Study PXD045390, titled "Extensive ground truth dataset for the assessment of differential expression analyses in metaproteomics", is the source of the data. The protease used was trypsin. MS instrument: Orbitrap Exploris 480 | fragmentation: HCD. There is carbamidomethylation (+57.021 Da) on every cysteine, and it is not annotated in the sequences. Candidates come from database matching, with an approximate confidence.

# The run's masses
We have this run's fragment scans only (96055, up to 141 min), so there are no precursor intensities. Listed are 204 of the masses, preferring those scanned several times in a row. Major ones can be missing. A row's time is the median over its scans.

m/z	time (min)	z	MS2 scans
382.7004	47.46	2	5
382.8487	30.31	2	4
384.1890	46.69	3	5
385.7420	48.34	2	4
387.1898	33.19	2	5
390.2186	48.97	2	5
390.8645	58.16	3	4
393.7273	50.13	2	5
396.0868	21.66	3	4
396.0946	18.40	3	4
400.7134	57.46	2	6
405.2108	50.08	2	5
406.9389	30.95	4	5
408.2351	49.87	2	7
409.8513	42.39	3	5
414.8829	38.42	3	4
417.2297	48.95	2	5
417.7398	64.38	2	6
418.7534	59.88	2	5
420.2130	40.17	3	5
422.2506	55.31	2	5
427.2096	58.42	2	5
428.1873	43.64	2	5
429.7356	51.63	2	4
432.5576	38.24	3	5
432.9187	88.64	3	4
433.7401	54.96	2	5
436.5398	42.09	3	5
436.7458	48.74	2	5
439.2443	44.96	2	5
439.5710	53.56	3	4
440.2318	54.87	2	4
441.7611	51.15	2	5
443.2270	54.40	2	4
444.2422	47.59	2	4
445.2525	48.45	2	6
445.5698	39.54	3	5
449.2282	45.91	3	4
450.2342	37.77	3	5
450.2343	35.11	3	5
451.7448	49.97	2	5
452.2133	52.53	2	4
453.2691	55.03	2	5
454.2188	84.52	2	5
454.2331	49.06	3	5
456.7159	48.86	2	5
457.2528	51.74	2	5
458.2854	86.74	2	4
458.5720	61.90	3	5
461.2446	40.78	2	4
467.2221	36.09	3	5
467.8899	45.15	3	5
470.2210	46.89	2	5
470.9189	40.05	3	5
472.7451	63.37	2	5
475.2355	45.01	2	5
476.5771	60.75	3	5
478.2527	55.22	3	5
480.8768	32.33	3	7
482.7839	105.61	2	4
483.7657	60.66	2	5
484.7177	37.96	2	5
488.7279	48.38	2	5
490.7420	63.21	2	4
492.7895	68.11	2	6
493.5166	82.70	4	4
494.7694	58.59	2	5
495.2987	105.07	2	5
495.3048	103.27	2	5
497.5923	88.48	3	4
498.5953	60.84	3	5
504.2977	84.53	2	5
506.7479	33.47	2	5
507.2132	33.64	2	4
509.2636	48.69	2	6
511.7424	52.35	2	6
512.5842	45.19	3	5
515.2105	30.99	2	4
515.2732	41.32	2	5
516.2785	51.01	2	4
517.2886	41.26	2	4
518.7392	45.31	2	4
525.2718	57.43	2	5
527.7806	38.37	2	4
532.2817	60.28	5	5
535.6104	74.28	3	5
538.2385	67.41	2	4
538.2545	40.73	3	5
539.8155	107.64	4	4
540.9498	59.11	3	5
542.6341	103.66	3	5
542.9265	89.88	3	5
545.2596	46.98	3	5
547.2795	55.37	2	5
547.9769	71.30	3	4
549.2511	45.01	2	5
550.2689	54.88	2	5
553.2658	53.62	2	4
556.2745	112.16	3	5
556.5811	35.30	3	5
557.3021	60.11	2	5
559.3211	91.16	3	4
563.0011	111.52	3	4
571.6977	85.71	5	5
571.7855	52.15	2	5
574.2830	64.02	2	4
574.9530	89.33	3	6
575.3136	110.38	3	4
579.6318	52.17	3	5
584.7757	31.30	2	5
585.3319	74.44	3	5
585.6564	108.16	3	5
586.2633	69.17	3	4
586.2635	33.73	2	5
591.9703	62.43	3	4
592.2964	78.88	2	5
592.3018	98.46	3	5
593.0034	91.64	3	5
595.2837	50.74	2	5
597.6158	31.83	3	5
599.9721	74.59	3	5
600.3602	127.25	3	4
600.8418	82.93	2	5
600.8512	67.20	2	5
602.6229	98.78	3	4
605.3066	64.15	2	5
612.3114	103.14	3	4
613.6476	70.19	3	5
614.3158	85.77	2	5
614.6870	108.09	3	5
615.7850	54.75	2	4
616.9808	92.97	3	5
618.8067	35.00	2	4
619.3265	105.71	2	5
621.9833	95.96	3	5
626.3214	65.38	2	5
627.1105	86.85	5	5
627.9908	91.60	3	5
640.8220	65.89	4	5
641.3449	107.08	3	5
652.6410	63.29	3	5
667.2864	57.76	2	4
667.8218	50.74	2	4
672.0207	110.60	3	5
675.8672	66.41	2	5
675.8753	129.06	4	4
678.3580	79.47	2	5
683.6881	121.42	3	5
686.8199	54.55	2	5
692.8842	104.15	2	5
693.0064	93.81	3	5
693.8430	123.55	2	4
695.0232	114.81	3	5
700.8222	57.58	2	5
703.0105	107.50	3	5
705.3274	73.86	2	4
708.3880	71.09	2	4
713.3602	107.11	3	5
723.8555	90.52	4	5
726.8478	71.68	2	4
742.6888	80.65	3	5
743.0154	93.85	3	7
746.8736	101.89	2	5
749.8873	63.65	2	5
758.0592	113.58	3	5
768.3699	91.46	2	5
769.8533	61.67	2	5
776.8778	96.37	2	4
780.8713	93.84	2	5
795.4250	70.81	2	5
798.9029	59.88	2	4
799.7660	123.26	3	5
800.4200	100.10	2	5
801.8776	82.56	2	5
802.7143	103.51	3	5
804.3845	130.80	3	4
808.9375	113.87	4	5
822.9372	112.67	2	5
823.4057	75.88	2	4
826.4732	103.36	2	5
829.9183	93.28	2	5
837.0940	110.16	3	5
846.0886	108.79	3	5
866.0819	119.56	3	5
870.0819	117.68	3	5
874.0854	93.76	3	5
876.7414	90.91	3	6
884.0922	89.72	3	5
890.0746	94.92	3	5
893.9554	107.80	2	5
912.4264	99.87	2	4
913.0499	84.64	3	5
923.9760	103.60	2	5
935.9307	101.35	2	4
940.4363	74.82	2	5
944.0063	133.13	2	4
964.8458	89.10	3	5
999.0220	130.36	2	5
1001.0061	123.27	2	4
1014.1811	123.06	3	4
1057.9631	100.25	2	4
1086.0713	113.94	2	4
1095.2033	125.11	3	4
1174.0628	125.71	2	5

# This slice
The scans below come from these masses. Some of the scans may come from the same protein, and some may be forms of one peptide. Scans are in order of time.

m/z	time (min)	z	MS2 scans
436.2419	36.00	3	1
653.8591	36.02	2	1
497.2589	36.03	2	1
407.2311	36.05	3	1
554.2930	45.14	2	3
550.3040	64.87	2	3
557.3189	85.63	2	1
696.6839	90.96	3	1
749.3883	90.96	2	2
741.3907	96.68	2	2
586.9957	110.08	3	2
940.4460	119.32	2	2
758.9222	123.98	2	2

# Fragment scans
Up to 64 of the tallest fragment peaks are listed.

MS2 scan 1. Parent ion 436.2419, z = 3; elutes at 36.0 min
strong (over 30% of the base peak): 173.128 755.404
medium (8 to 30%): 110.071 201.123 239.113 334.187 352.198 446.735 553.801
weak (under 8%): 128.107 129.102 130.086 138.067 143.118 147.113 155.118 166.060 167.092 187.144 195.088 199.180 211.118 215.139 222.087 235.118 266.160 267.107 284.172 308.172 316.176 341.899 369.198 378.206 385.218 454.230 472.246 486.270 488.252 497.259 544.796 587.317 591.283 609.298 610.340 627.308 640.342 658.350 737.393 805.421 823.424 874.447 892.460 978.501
Sequences that fit:
1. SLITHPATTTHK	confident
Source protein: O-succinylhomoserine sulfhydrylase (metZ, Q1MLV5, Rhizobium johnstonii)
Fragment annotation: 147.113 (y1), 284.172 (y2), 385.218 (y3), 486.270 (y4), 587.317 (y5), 658.350 (y6), 755.404 (y7), 378.206 (y7 2+), 892.460 (y8), 446.735 (y8 2+), 497.259 (y9 2+), 553.801 (y10 2+), 610.340 (y11 2+), 201.123 (b2), 129.102 (y1-H2O), 130.086 (y1-NH3), 266.160 (y2-H2O), 640.342 (y6-H2O), 737.393 (y7-H2O), 369.198 (y7-H2O 2+), 874.447 (y8-H2O), 488.252 (y9-H2O 2+), 544.796 (y10-H2O 2+), 173.128 (a2), 187.144 (int(IT-CO)), 211.118 (int(TH-CO)), 215.139 (int(IT)), 235.118 (int(HP)), 239.113 (int(TH)), 334.187 (int(ITH-H2O)), 352.198 (int(ITH)), 609.298 (int(PATTTH)), 110.071 (immonium H)

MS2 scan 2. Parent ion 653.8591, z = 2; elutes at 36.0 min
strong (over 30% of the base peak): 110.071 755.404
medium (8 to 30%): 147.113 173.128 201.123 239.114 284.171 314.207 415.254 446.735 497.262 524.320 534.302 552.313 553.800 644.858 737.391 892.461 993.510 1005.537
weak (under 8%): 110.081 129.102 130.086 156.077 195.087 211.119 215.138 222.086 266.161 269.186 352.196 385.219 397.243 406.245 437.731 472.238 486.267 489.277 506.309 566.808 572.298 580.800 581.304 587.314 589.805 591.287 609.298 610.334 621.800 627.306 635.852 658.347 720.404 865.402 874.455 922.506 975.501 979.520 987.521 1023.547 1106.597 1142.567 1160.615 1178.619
Same neutral mass as scan 1, in a different charge state and at about the same time. The peaks in common include scan 1's y4, y5, y6, y7, y8, y8 2+, y9 2+ and y10 2+.
Sequences that fit:
1. SLITHPATTTHK	confident
Source protein: O-succinylhomoserine sulfhydrylase (metZ, Q1MLV5, Rhizobium johnstonii)
Fragment annotation: 147.113 (y1), 284.171 (y2), 385.219 (y3), 486.267 (y4), 587.314 (y5), 658.347 (y6), 755.404 (y7), 892.461 (y8), 446.735 (y8 2+), 993.510 (y9), 497.262 (y9 2+), 1106.597 (y10), 553.800 (y10 2+), 201.123 (b2), 314.207 (b3), 415.254 (b4), 552.313 (b5), 720.404 (b7), 922.506 (b9), 1023.547 (b10), 1160.615 (b11), 580.800 (b11 2+), 129.102 (y1-H2O), 130.086 (y1-NH3), 266.161 (y2-H2O), 737.391 (y7-H2O), 874.455 (y8-H2O), 437.731 (y8-H2O 2+), 975.501 (y9-H2O), 397.243 (b4-H2O), 534.302 (b5-H2O), 1005.537 (b10-H2O), 173.128 (a2), 524.320 (a5), 644.858 (p-H2O 2+), 211.119 (int(TH-CO)), 215.138 (int(IT)), 239.114 (int(TH)), 352.196 (int(ITH)), 472.238 (int(PATTT)), 609.298 (int(PATTTH)), 110.071 (immonium H), 581.304 (b11 2+ 13C)

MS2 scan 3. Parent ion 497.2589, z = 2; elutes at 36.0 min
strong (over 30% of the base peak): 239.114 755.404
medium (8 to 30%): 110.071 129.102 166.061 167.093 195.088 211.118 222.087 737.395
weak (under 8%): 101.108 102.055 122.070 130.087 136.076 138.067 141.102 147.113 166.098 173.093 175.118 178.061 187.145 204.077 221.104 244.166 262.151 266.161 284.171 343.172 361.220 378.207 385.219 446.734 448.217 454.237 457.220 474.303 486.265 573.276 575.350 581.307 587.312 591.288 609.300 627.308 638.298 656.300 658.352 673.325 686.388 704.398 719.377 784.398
Relative to scan 2, this peptide measures about 313.20 Da lighter. The peaks in common include scan 2's y1, y2, y3, y4, y5, y6, y7 and y8 2+. Moved by the same mass: scan 2's b5 to 239.114 (b2 here), b9 to 609.300 (b6 here).
Sequences that fit:
1. THPATTTHK	confident
Source protein: O-succinylhomoserine sulfhydrylase (metZ, Q1MLV5, Rhizobium johnstonii)
Fragment annotation: 147.113 (y1), 284.171 (y2), 385.219 (y3), 486.265 (y4), 587.312 (y5), 658.352 (y6), 755.404 (y7), 378.207 (y7 2+), 446.734 (y8 2+), 239.114 (b2), 609.300 (b6), 129.102 (y1-H2O), 130.087 (y1-NH3), 266.161 (y2-H2O), 737.395 (y7-H2O), 221.104 (b2-H2O), 591.288 (b6-H2O), 211.118 (a2), 581.307 (a6), 173.093 (int(AT)), 101.108 (immonium K), 110.071 (immonium H)

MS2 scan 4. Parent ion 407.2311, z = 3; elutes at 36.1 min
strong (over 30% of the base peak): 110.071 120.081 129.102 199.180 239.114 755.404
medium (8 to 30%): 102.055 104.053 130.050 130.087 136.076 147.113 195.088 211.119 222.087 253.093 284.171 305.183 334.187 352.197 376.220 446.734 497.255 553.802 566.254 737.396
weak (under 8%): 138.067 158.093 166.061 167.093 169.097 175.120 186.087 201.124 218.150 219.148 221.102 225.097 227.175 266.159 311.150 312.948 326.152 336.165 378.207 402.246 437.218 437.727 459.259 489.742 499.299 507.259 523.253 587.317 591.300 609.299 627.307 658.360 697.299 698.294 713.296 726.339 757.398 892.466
Relative to scan 2, this peptide measures about 87.03 Da lighter. The peaks in common include scan 2's y2, y5, y6, y7, y8, y8 2+, y9 2+ and y10 2+. Shifted by that mass: that scan's b3 to 227.175 (b2 here).
Sequences that fit:
1. LITHPATTTHK	confident
Source protein: O-succinylhomoserine sulfhydrylase (metZ, Q1MLV5, Rhizobium johnstonii)
Fragment annotation: 147.113 (y1), 284.171 (y2), 587.317 (y5), 658.360 (y6), 755.404 (y7), 378.207 (y7 2+), 892.466 (y8), 446.734 (y8 2+), 497.255 (y9 2+), 553.802 (y10 2+), 227.175 (b2), 129.102 (y1-H2O), 130.087 (y1-NH3), 266.159 (y2-H2O), 737.396 (y7-H2O), 437.727 (y8-H2O 2+), 199.180 (a2), 169.097 (int(PA)), 211.119 (int(TH-CO)), 221.102 (int(TH-H2O)), 239.114 (int(TH)), 334.187 (int(ITH-H2O)), 336.165 (int(THP)), 352.197 (int(ITH)), 609.299 (int(PATTTH)), 110.071 (immonium H)

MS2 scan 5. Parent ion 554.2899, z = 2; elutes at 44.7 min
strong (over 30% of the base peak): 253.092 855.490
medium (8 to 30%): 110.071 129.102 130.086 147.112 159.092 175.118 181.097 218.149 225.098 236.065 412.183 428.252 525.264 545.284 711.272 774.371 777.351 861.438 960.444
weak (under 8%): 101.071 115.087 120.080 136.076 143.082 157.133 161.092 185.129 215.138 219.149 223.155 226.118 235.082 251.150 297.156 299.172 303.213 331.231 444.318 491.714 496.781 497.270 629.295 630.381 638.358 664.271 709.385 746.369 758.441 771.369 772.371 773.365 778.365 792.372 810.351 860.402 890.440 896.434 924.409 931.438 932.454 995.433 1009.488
Sequences that fit:
1. DHPQADIIAK	fairly confident
Source protein: O-succinylhomoserine sulfhydrylase (metZ, Q1MLV5, Rhizobium johnstonii)
Fragment annotation: 147.112 (y1), 218.149 (y2), 331.231 (y3), 444.318 (y4), 630.381 (y6), 758.441 (y7), 855.490 (y8), 428.252 (y8 2+), 496.781 (y9 2+), 253.092 (b2), 664.271 (b6), 777.351 (b7), 890.440 (b8), 129.102 (y1-H2O), 130.086 (y1-NH3), 235.082 (b2-H2O), 225.098 (a2), 545.284 (p-H2O 2+), 157.133 (int(IA-CO)), 185.129 (int(IA)), 226.118 (int(PQ)), 297.156 (int(PQA)), 412.183 (int(PQAD)), 525.264 (int(PQADI)), 101.071 (immonium Q), 110.071 (immonium H)

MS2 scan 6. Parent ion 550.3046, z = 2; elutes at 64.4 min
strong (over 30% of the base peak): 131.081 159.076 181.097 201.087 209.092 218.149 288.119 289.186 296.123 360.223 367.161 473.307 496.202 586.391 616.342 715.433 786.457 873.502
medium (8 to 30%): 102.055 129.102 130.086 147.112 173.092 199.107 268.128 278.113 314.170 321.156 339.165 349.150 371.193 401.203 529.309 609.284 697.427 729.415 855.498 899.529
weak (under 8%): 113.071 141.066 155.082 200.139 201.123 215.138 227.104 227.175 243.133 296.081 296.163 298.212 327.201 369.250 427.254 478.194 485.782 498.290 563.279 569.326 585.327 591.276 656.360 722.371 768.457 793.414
Sequences that fit:
1. AELGISPGTVR	leaning
Source protein: O-succinylhomoserine sulfhydrylase (metZ, Q1MLV5, Rhizobium johnstonii), if the peptide is right
Fragment annotation: 529.309 (y5), 616.342 (y6), 729.415 (y7), 899.529 (y9), 201.087 (b2), 314.170 (b3), 371.193 (b4), 296.163 (b3-H2O), 173.092 (a2), 102.055 (immonium E)

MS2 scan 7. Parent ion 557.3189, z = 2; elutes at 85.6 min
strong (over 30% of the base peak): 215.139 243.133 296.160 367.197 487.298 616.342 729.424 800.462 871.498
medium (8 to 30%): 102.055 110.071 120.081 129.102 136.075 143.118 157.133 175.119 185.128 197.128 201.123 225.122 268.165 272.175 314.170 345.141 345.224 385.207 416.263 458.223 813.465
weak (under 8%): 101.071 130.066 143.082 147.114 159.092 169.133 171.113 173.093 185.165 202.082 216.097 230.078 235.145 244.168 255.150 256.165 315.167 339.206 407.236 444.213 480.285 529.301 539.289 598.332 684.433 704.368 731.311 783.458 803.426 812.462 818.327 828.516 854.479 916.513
Sequences that fit:
1. ELAALEAAGIR	confident
Source protein: Heme exporter protein D (cycX, P45408, Rhizobium leguminosarum)
Fragment annotation: 175.119 (y1), 345.224 (y3), 416.263 (y4), 487.298 (y5), 616.342 (y6), 729.424 (y7), 800.462 (y8), 871.498 (y9), 243.133 (b2), 314.170 (b3), 385.207 (b4), 598.332 (y6-H2O), 854.479 (y9-NH3), 225.122 (b2-H2O), 296.160 (b3-H2O), 367.197 (b4-H2O), 480.285 (b5-H2O), 102.055 (a1), 215.139 (a2), 143.082 (int(AA)), 143.118 (int(GI-CO)), 157.133 (int(LA-CO)), 171.113 (int(GI)), 185.128 (int(LA)), 256.165 (int(LAA))

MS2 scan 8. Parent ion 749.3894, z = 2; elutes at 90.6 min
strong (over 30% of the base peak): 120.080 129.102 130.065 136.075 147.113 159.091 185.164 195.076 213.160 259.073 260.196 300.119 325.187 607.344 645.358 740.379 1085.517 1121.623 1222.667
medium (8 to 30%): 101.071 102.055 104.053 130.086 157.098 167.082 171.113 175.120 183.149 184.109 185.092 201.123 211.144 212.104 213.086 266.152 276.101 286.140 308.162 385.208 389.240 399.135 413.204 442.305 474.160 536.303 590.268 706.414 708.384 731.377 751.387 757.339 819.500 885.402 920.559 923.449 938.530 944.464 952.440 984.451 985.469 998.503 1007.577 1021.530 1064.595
Sequences that fit:
1. QM[Oxidation]TGGSTLVAFELK	fairly confident
Source protein: O-succinylhomoserine sulfhydrylase (metZ, Q1MLV5, Rhizobium johnstonii)
Fragment annotation: 147.113 (y1), 260.196 (y2), 389.240 (y3), 536.303 (y4), 607.344 (y5), 706.414 (y6), 819.500 (y7), 1007.577 (y9), 1064.595 (y10), 1121.623 (y11), 1222.667 (y12), 276.101 (b2), 129.102 (y1-H2O), 130.086 (y1-NH3), 212.104 (b2-CH4SO), 259.073 (b2-NH3), 474.160 (b5-NH3), 944.464 (b10-H2O), 101.071 (a1), 740.379 (p-H2O 2+), 102.055 (immonium E), 104.053 (immonium M), 120.080 (immonium F)

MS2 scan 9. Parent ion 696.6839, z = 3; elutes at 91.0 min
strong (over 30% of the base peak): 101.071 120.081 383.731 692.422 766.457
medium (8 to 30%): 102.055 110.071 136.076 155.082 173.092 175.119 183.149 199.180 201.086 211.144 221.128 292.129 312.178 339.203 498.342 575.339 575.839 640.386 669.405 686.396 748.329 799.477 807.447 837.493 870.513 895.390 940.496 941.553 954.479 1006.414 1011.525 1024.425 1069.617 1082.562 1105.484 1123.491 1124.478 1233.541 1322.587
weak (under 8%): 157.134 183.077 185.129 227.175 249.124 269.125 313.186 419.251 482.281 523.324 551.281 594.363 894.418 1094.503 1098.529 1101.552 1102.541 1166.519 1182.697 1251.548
Sequences that fit:
1. EAEDVLHDDVQAPGNPLLR	fairly confident
Source protein: Hydrolase (RL3325, Q1ME15, Rhizobium johnstonii)
Fragment annotation: 175.119 (y1), 498.342 (y4), 669.405 (y6), 766.457 (y7), 383.731 (y7 2+), 837.493 (y8), 419.251 (y8 2+), 201.086 (b2), 1024.425 (b9), 1123.491 (b10), 1251.548 (b11), 1322.587 (b12), 183.077 (b2-H2O), 1006.414 (b9-H2O), 1105.484 (b10-H2O), 1233.541 (b11-H2O), 102.055 (a1), 173.092 (a2), 155.082 (int(PG)), 199.180 (int(LL-CO)), 227.175 (int(LL)), 269.125 (int(PGN)), 101.071 (immonium Q), 110.071 (immonium H)
Further peaks fit a co-eluting peptide: IPIQAAIGGNVIAR, 2+, precursor 696.92. Ions: 211.144 (b2), 523.324 (b5), 594.363 (b6), 686.396 (y7), 799.477 (y8), 870.513 (y9), 941.553 (y10), 1069.617 (y11), 1182.697 (y12)

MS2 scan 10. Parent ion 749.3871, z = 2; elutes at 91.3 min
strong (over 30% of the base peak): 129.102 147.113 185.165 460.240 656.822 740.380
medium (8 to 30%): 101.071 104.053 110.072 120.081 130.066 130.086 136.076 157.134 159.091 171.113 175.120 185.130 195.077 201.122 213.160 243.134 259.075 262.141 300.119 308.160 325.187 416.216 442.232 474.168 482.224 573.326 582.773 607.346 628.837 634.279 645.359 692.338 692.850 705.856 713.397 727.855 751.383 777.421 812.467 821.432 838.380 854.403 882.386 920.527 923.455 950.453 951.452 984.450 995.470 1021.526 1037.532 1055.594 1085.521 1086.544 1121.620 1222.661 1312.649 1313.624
Same precursor as scan 8. Shared peaks include that scan's y1, y5, y11 and y12.
Sequences that fit:
1. QM[Oxidation]TGGSTLVAFELK	fairly confident
Source protein: O-succinylhomoserine sulfhydrylase (metZ, Q1MLV5, Rhizobium johnstonii)
Fragment annotation: 147.113 (y1), 607.346 (y5), 1121.620 (y11), 1222.661 (y12), 129.102 (y1-H2O), 130.086 (y1-NH3), 259.075 (b2-NH3), 474.168 (b5-NH3), 101.071 (a1), 740.380 (p-H2O 2+), 104.053 (immonium M), 120.081 (immonium F)

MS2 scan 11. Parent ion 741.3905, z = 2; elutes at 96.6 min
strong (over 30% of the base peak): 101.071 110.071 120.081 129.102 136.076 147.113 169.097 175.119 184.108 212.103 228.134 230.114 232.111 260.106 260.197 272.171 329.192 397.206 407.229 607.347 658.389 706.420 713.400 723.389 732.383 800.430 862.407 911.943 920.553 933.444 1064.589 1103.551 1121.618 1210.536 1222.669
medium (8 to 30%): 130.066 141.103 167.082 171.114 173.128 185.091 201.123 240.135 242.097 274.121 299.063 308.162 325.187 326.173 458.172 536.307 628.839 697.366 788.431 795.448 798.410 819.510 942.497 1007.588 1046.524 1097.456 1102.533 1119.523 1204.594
Relative to scan 10, the neutral mass is about 15.99 Da lighter. The peaks in common include scan 10's y1, y5, y11 and y12.
Sequences that fit:
1. QMTGGSTLVAFELK	confident
Source protein: O-succinylhomoserine sulfhydrylase (metZ, Q1MLV5, Rhizobium johnstonii)
Fragment annotation: 147.113 (y1), 260.197 (y2), 536.307 (y4), 607.347 (y5), 706.420 (y6), 819.510 (y7), 920.553 (y8), 1007.588 (y9), 1064.589 (y10), 1121.618 (y11), 1222.669 (y12), 260.106 (b2), 129.102 (y1-H2O), 242.097 (b2-H2O), 458.172 (b5-NH3), 101.071 (a1), 232.111 (a2), 732.383 (p-H2O 2+), 120.081 (immonium F)

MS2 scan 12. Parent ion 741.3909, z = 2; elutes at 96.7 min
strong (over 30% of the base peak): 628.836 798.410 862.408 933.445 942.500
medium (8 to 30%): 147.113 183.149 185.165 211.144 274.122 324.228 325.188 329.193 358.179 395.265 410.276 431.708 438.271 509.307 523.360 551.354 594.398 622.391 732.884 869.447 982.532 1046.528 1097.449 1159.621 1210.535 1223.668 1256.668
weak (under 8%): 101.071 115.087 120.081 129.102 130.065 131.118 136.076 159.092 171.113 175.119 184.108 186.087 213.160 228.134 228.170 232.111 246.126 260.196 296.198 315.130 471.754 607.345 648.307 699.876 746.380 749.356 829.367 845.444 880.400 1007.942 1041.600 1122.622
Same precursor as scan 11 and at about the same time. The peaks in common include scan 11's y1, y2 and y5.
Sequences that fit:
1. QMTGGSTLVAFELK	tentative
Source protein: O-succinylhomoserine sulfhydrylase (metZ, Q1MLV5, Rhizobium johnstonii), if the peptide is right
Fragment annotation: 147.113 (y1), 260.196 (y2), 607.345 (y5), 129.102 (y1-H2O), 101.071 (a1), 232.111 (a2), 732.884 (p-NH3 2+), 120.081 (immonium F)
Further peaks fit a co-eluting peptide: ICLGCMTFGDPGR, 2+, precursor 742.33. Ions: 175.119 (y1), 274.122 (b2), 329.193 (y3), 648.307 (y6), 749.356 (y7), 880.400 (y8), 1097.449 (y10), 1210.535 (y11)

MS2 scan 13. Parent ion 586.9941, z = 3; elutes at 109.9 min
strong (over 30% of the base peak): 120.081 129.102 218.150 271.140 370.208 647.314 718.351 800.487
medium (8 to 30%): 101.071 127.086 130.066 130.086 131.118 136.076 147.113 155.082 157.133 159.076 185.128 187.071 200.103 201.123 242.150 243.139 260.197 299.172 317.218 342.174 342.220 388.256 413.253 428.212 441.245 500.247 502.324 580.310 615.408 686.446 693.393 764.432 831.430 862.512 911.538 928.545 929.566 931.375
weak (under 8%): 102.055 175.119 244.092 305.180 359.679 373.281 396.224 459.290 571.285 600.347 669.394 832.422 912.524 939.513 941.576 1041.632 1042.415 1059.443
Sequences that fit:
1. GGKDAAFALQNALEIIK	confident
Source protein: O-succinylhomoserine sulfhydrylase (metZ, Q1MLV5, Rhizobium johnstonii)
Fragment annotation: 147.113 (y1), 260.197 (y2), 373.281 (y3), 502.324 (y4), 615.408 (y5), 686.446 (y6), 800.487 (y7), 928.545 (y8), 1041.632 (y9), 500.247 (b6), 647.314 (b7), 718.351 (b8), 359.679 (b8 2+), 831.430 (b9), 129.102 (y1-H2O), 130.086 (y1-NH3), 299.172 (int(NAL)), 428.212 (int(NALE)), 101.071 (immonium Q), 102.055 (immonium E), 120.081 (immonium F)

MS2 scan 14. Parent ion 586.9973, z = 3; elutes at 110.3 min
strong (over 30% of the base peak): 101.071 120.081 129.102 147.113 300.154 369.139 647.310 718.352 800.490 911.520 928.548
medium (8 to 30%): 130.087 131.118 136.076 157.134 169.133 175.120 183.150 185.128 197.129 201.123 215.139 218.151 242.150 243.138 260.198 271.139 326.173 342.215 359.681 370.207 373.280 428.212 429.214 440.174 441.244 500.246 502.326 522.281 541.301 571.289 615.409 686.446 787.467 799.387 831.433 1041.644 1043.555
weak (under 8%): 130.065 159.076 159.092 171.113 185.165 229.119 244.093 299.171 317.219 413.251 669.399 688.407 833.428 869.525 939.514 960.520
The same precursor as scan 13 and at about the same time. The peaks in common include that scan's y2, y3, y4, y5, y6, y7, y8 and y9.
Sequences that fit:
1. GGKDAAFALQNALEIIK	confident
Source protein: O-succinylhomoserine sulfhydrylase (metZ, Q1MLV5, Rhizobium johnstonii)
Fragment annotation: 147.113 (y1), 260.198 (y2), 373.280 (y3), 502.326 (y4), 615.409 (y5), 686.446 (y6), 800.490 (y7), 928.548 (y8), 1041.644 (y9), 429.214 (b5), 500.246 (b6), 647.310 (b7), 718.352 (b8), 359.681 (b8 2+), 831.433 (b9), 129.102 (y1-H2O), 130.087 (y1-NH3), 911.520 (y8-NH3), 157.134 (int(AL-CO)), 185.128 (int(AL)), 242.150 (int(LQ)), 299.171 (int(NAL)), 428.212 (int(NALE)), 101.071 (immonium Q), 120.081 (immonium F)

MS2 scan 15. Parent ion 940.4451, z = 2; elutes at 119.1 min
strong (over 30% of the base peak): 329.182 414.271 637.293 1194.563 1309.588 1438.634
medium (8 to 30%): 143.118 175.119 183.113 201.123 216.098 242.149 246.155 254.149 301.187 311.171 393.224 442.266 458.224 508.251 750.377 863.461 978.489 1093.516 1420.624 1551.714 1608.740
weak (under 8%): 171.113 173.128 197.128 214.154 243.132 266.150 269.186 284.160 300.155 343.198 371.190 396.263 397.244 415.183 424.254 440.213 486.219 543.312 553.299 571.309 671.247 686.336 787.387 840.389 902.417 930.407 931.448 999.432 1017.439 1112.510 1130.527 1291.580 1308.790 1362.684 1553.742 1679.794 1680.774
Sequences that fit:
1. LSAGIEDTDDLIEDFAR	confident
Source protein: O-succinylhomoserine sulfhydrylase (metZ, Q1MLV5, Rhizobium johnstonii)
Fragment annotation: 175.119 (y1), 246.155 (y2), 393.224 (y3), 508.251 (y4), 637.293 (y5), 750.377 (y6), 863.461 (y7), 978.489 (y8), 1093.516 (y9), 1194.563 (y10), 1309.588 (y11), 1438.634 (y12), 1551.714 (y13), 1608.740 (y14), 840.389 (y15 2+), 201.123 (b2), 329.182 (b4), 442.266 (b5), 571.309 (b6), 686.336 (b7), 787.387 (b8), 902.417 (b9), 1017.439 (b10), 1130.527 (b11), 1291.580 (y11-H2O), 1420.624 (y12-H2O), 183.113 (b2-H2O), 254.149 (b3-H2O), 311.171 (b4-H2O), 424.254 (b5-H2O), 553.299 (b6-H2O), 999.432 (b10-H2O), 1112.510 (b11-H2O), 173.128 (a2), 301.187 (a4), 414.271 (a5), 543.312 (a6), 931.448 (p-H2O 2+), 143.118 (int(GI-CO)), 171.113 (int(GI)), 216.098 (int(SAG)), 242.149 (int(AGI)), 243.132 (int(IE)), 300.155 (int(GIE)), 371.190 (int(AGIE)), 415.183 (int(GIED))

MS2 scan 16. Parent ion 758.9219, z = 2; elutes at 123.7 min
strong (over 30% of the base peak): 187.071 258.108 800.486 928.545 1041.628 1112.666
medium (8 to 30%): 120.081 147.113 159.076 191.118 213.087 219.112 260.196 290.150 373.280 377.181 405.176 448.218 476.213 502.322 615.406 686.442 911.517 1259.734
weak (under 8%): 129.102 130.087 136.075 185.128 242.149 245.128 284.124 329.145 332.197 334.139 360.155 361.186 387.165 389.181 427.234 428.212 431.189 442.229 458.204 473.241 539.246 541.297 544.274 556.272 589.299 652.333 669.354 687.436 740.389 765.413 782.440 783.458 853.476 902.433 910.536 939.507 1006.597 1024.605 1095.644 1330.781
Compared with scan 13, the neutral mass is about 242.13 Da lighter. Recurring here: that scan's y2, y3, y4, y5, y6, y7, y8 and y9. Shifted by that mass: that scan's b6 to 258.108 (b3 here), b7 to 405.176 (b4 here), b8 to 476.213 (b5 here), b9 to 589.299 (b6 here).
Sequences that fit:
1. DAAFALQNALEIIK	confident
Source protein: O-succinylhomoserine sulfhydrylase (metZ, Q1MLV5, Rhizobium johnstonii)
Fragment annotation: 147.113 (y1), 260.196 (y2), 373.280 (y3), 502.322 (y4), 615.406 (y5), 686.442 (y6), 800.486 (y7), 928.545 (y8), 1041.628 (y9), 1112.666 (y10), 1259.734 (y11), 1330.781 (y12), 187.071 (b2), 258.108 (b3), 405.176 (b4), 476.213 (b5), 589.299 (b6), 902.433 (b9), 129.102 (y1-H2O), 130.087 (y1-NH3), 783.458 (y7-NH3), 910.536 (y8-H2O), 911.517 (y8-NH3), 1024.605 (y9-NH3), 1095.644 (y10-NH3), 387.165 (b4-H2O), 458.204 (b5-H2O), 159.076 (a2), 377.181 (a4), 448.218 (a5), 185.128 (int(AL)), 191.118 (int(AF-CO)), 219.112 (int(AF)), 242.149 (int(LQ)), 290.150 (int(AAF)), 332.197 (int(FAL)), 361.186 (int(AAFA)), 428.212 (int(NALE)), 120.081 (immonium F)

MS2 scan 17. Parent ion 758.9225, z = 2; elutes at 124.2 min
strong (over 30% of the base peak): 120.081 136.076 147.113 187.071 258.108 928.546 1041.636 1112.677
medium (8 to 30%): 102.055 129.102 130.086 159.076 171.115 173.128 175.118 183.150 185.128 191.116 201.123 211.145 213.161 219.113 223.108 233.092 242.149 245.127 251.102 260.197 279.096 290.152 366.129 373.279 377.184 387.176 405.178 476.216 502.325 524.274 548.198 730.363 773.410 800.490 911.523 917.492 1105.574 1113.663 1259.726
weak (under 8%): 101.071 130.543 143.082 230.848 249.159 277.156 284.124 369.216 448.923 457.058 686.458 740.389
The same precursor as scan 16 and at about the same time. Shared peaks include scan 16's y2, y3, y4, y7, y8, y9, y10 and y11.
Sequences that fit:
1. DAAFALQNALEIIK	confident
Source protein: O-succinylhomoserine sulfhydrylase (metZ, Q1MLV5, Rhizobium johnstonii)
Fragment annotation: 147.113 (y1), 260.197 (y2), 373.279 (y3), 502.325 (y4), 800.490 (y7), 928.546 (y8), 1041.636 (y9), 1112.677 (y10), 1259.726 (y11), 187.071 (b2), 258.108 (b3), 405.178 (b4), 476.216 (b5), 129.102 (y1-H2O), 130.086 (y1-NH3), 911.523 (y8-NH3), 159.076 (a2), 377.184 (a4), 143.082 (int(AA)), 185.128 (int(AL)), 191.116 (int(AF-CO)), 219.113 (int(AF)), 242.149 (int(LQ)), 290.152 (int(AAF)), 101.071 (immonium Q), 102.055 (immonium E), 120.081 (immonium F)

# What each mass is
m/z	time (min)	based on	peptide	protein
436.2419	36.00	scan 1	SLITHPATTTHK	metZ
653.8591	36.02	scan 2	SLITHPATTTHK	metZ
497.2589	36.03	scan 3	THPATTTHK	metZ
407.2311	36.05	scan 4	LITHPATTTHK	metZ
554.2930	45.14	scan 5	DHPQADIIAK	metZ
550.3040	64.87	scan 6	AELGISPGTVR (uncertain)	metZ, if the peptide is right
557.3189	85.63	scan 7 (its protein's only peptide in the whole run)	ELAALEAAGIR	cycX (rests on one peptide)
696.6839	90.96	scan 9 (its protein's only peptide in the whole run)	EAEDVLHDDVQAPGNPLLR	Hydrolase (Q1ME15) (rests on one peptide)
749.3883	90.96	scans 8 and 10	QM[Oxidation]TGGSTLVAFELK	metZ
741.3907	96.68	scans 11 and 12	QMTGGSTLVAFELK	metZ
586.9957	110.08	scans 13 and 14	GGKDAAFALQNALEIIK	metZ
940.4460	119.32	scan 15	LSAGIEDTDDLIEDFAR	metZ
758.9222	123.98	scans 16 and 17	DAAFALQNALEIIK	metZ

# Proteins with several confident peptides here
- Scans 1, 2, 3, 4, 5, 8, 10, 11, 13, 14, 15, 16 and 17: 8 peptides of O-succinylhomoserine sulfhydrylase (metZ, Q1MLV5, Rhizobium johnstonii). These scans cover residues 291-331, 341-352 and 371-387 of its 394 residues. Scans 6 and 12 may belong here too.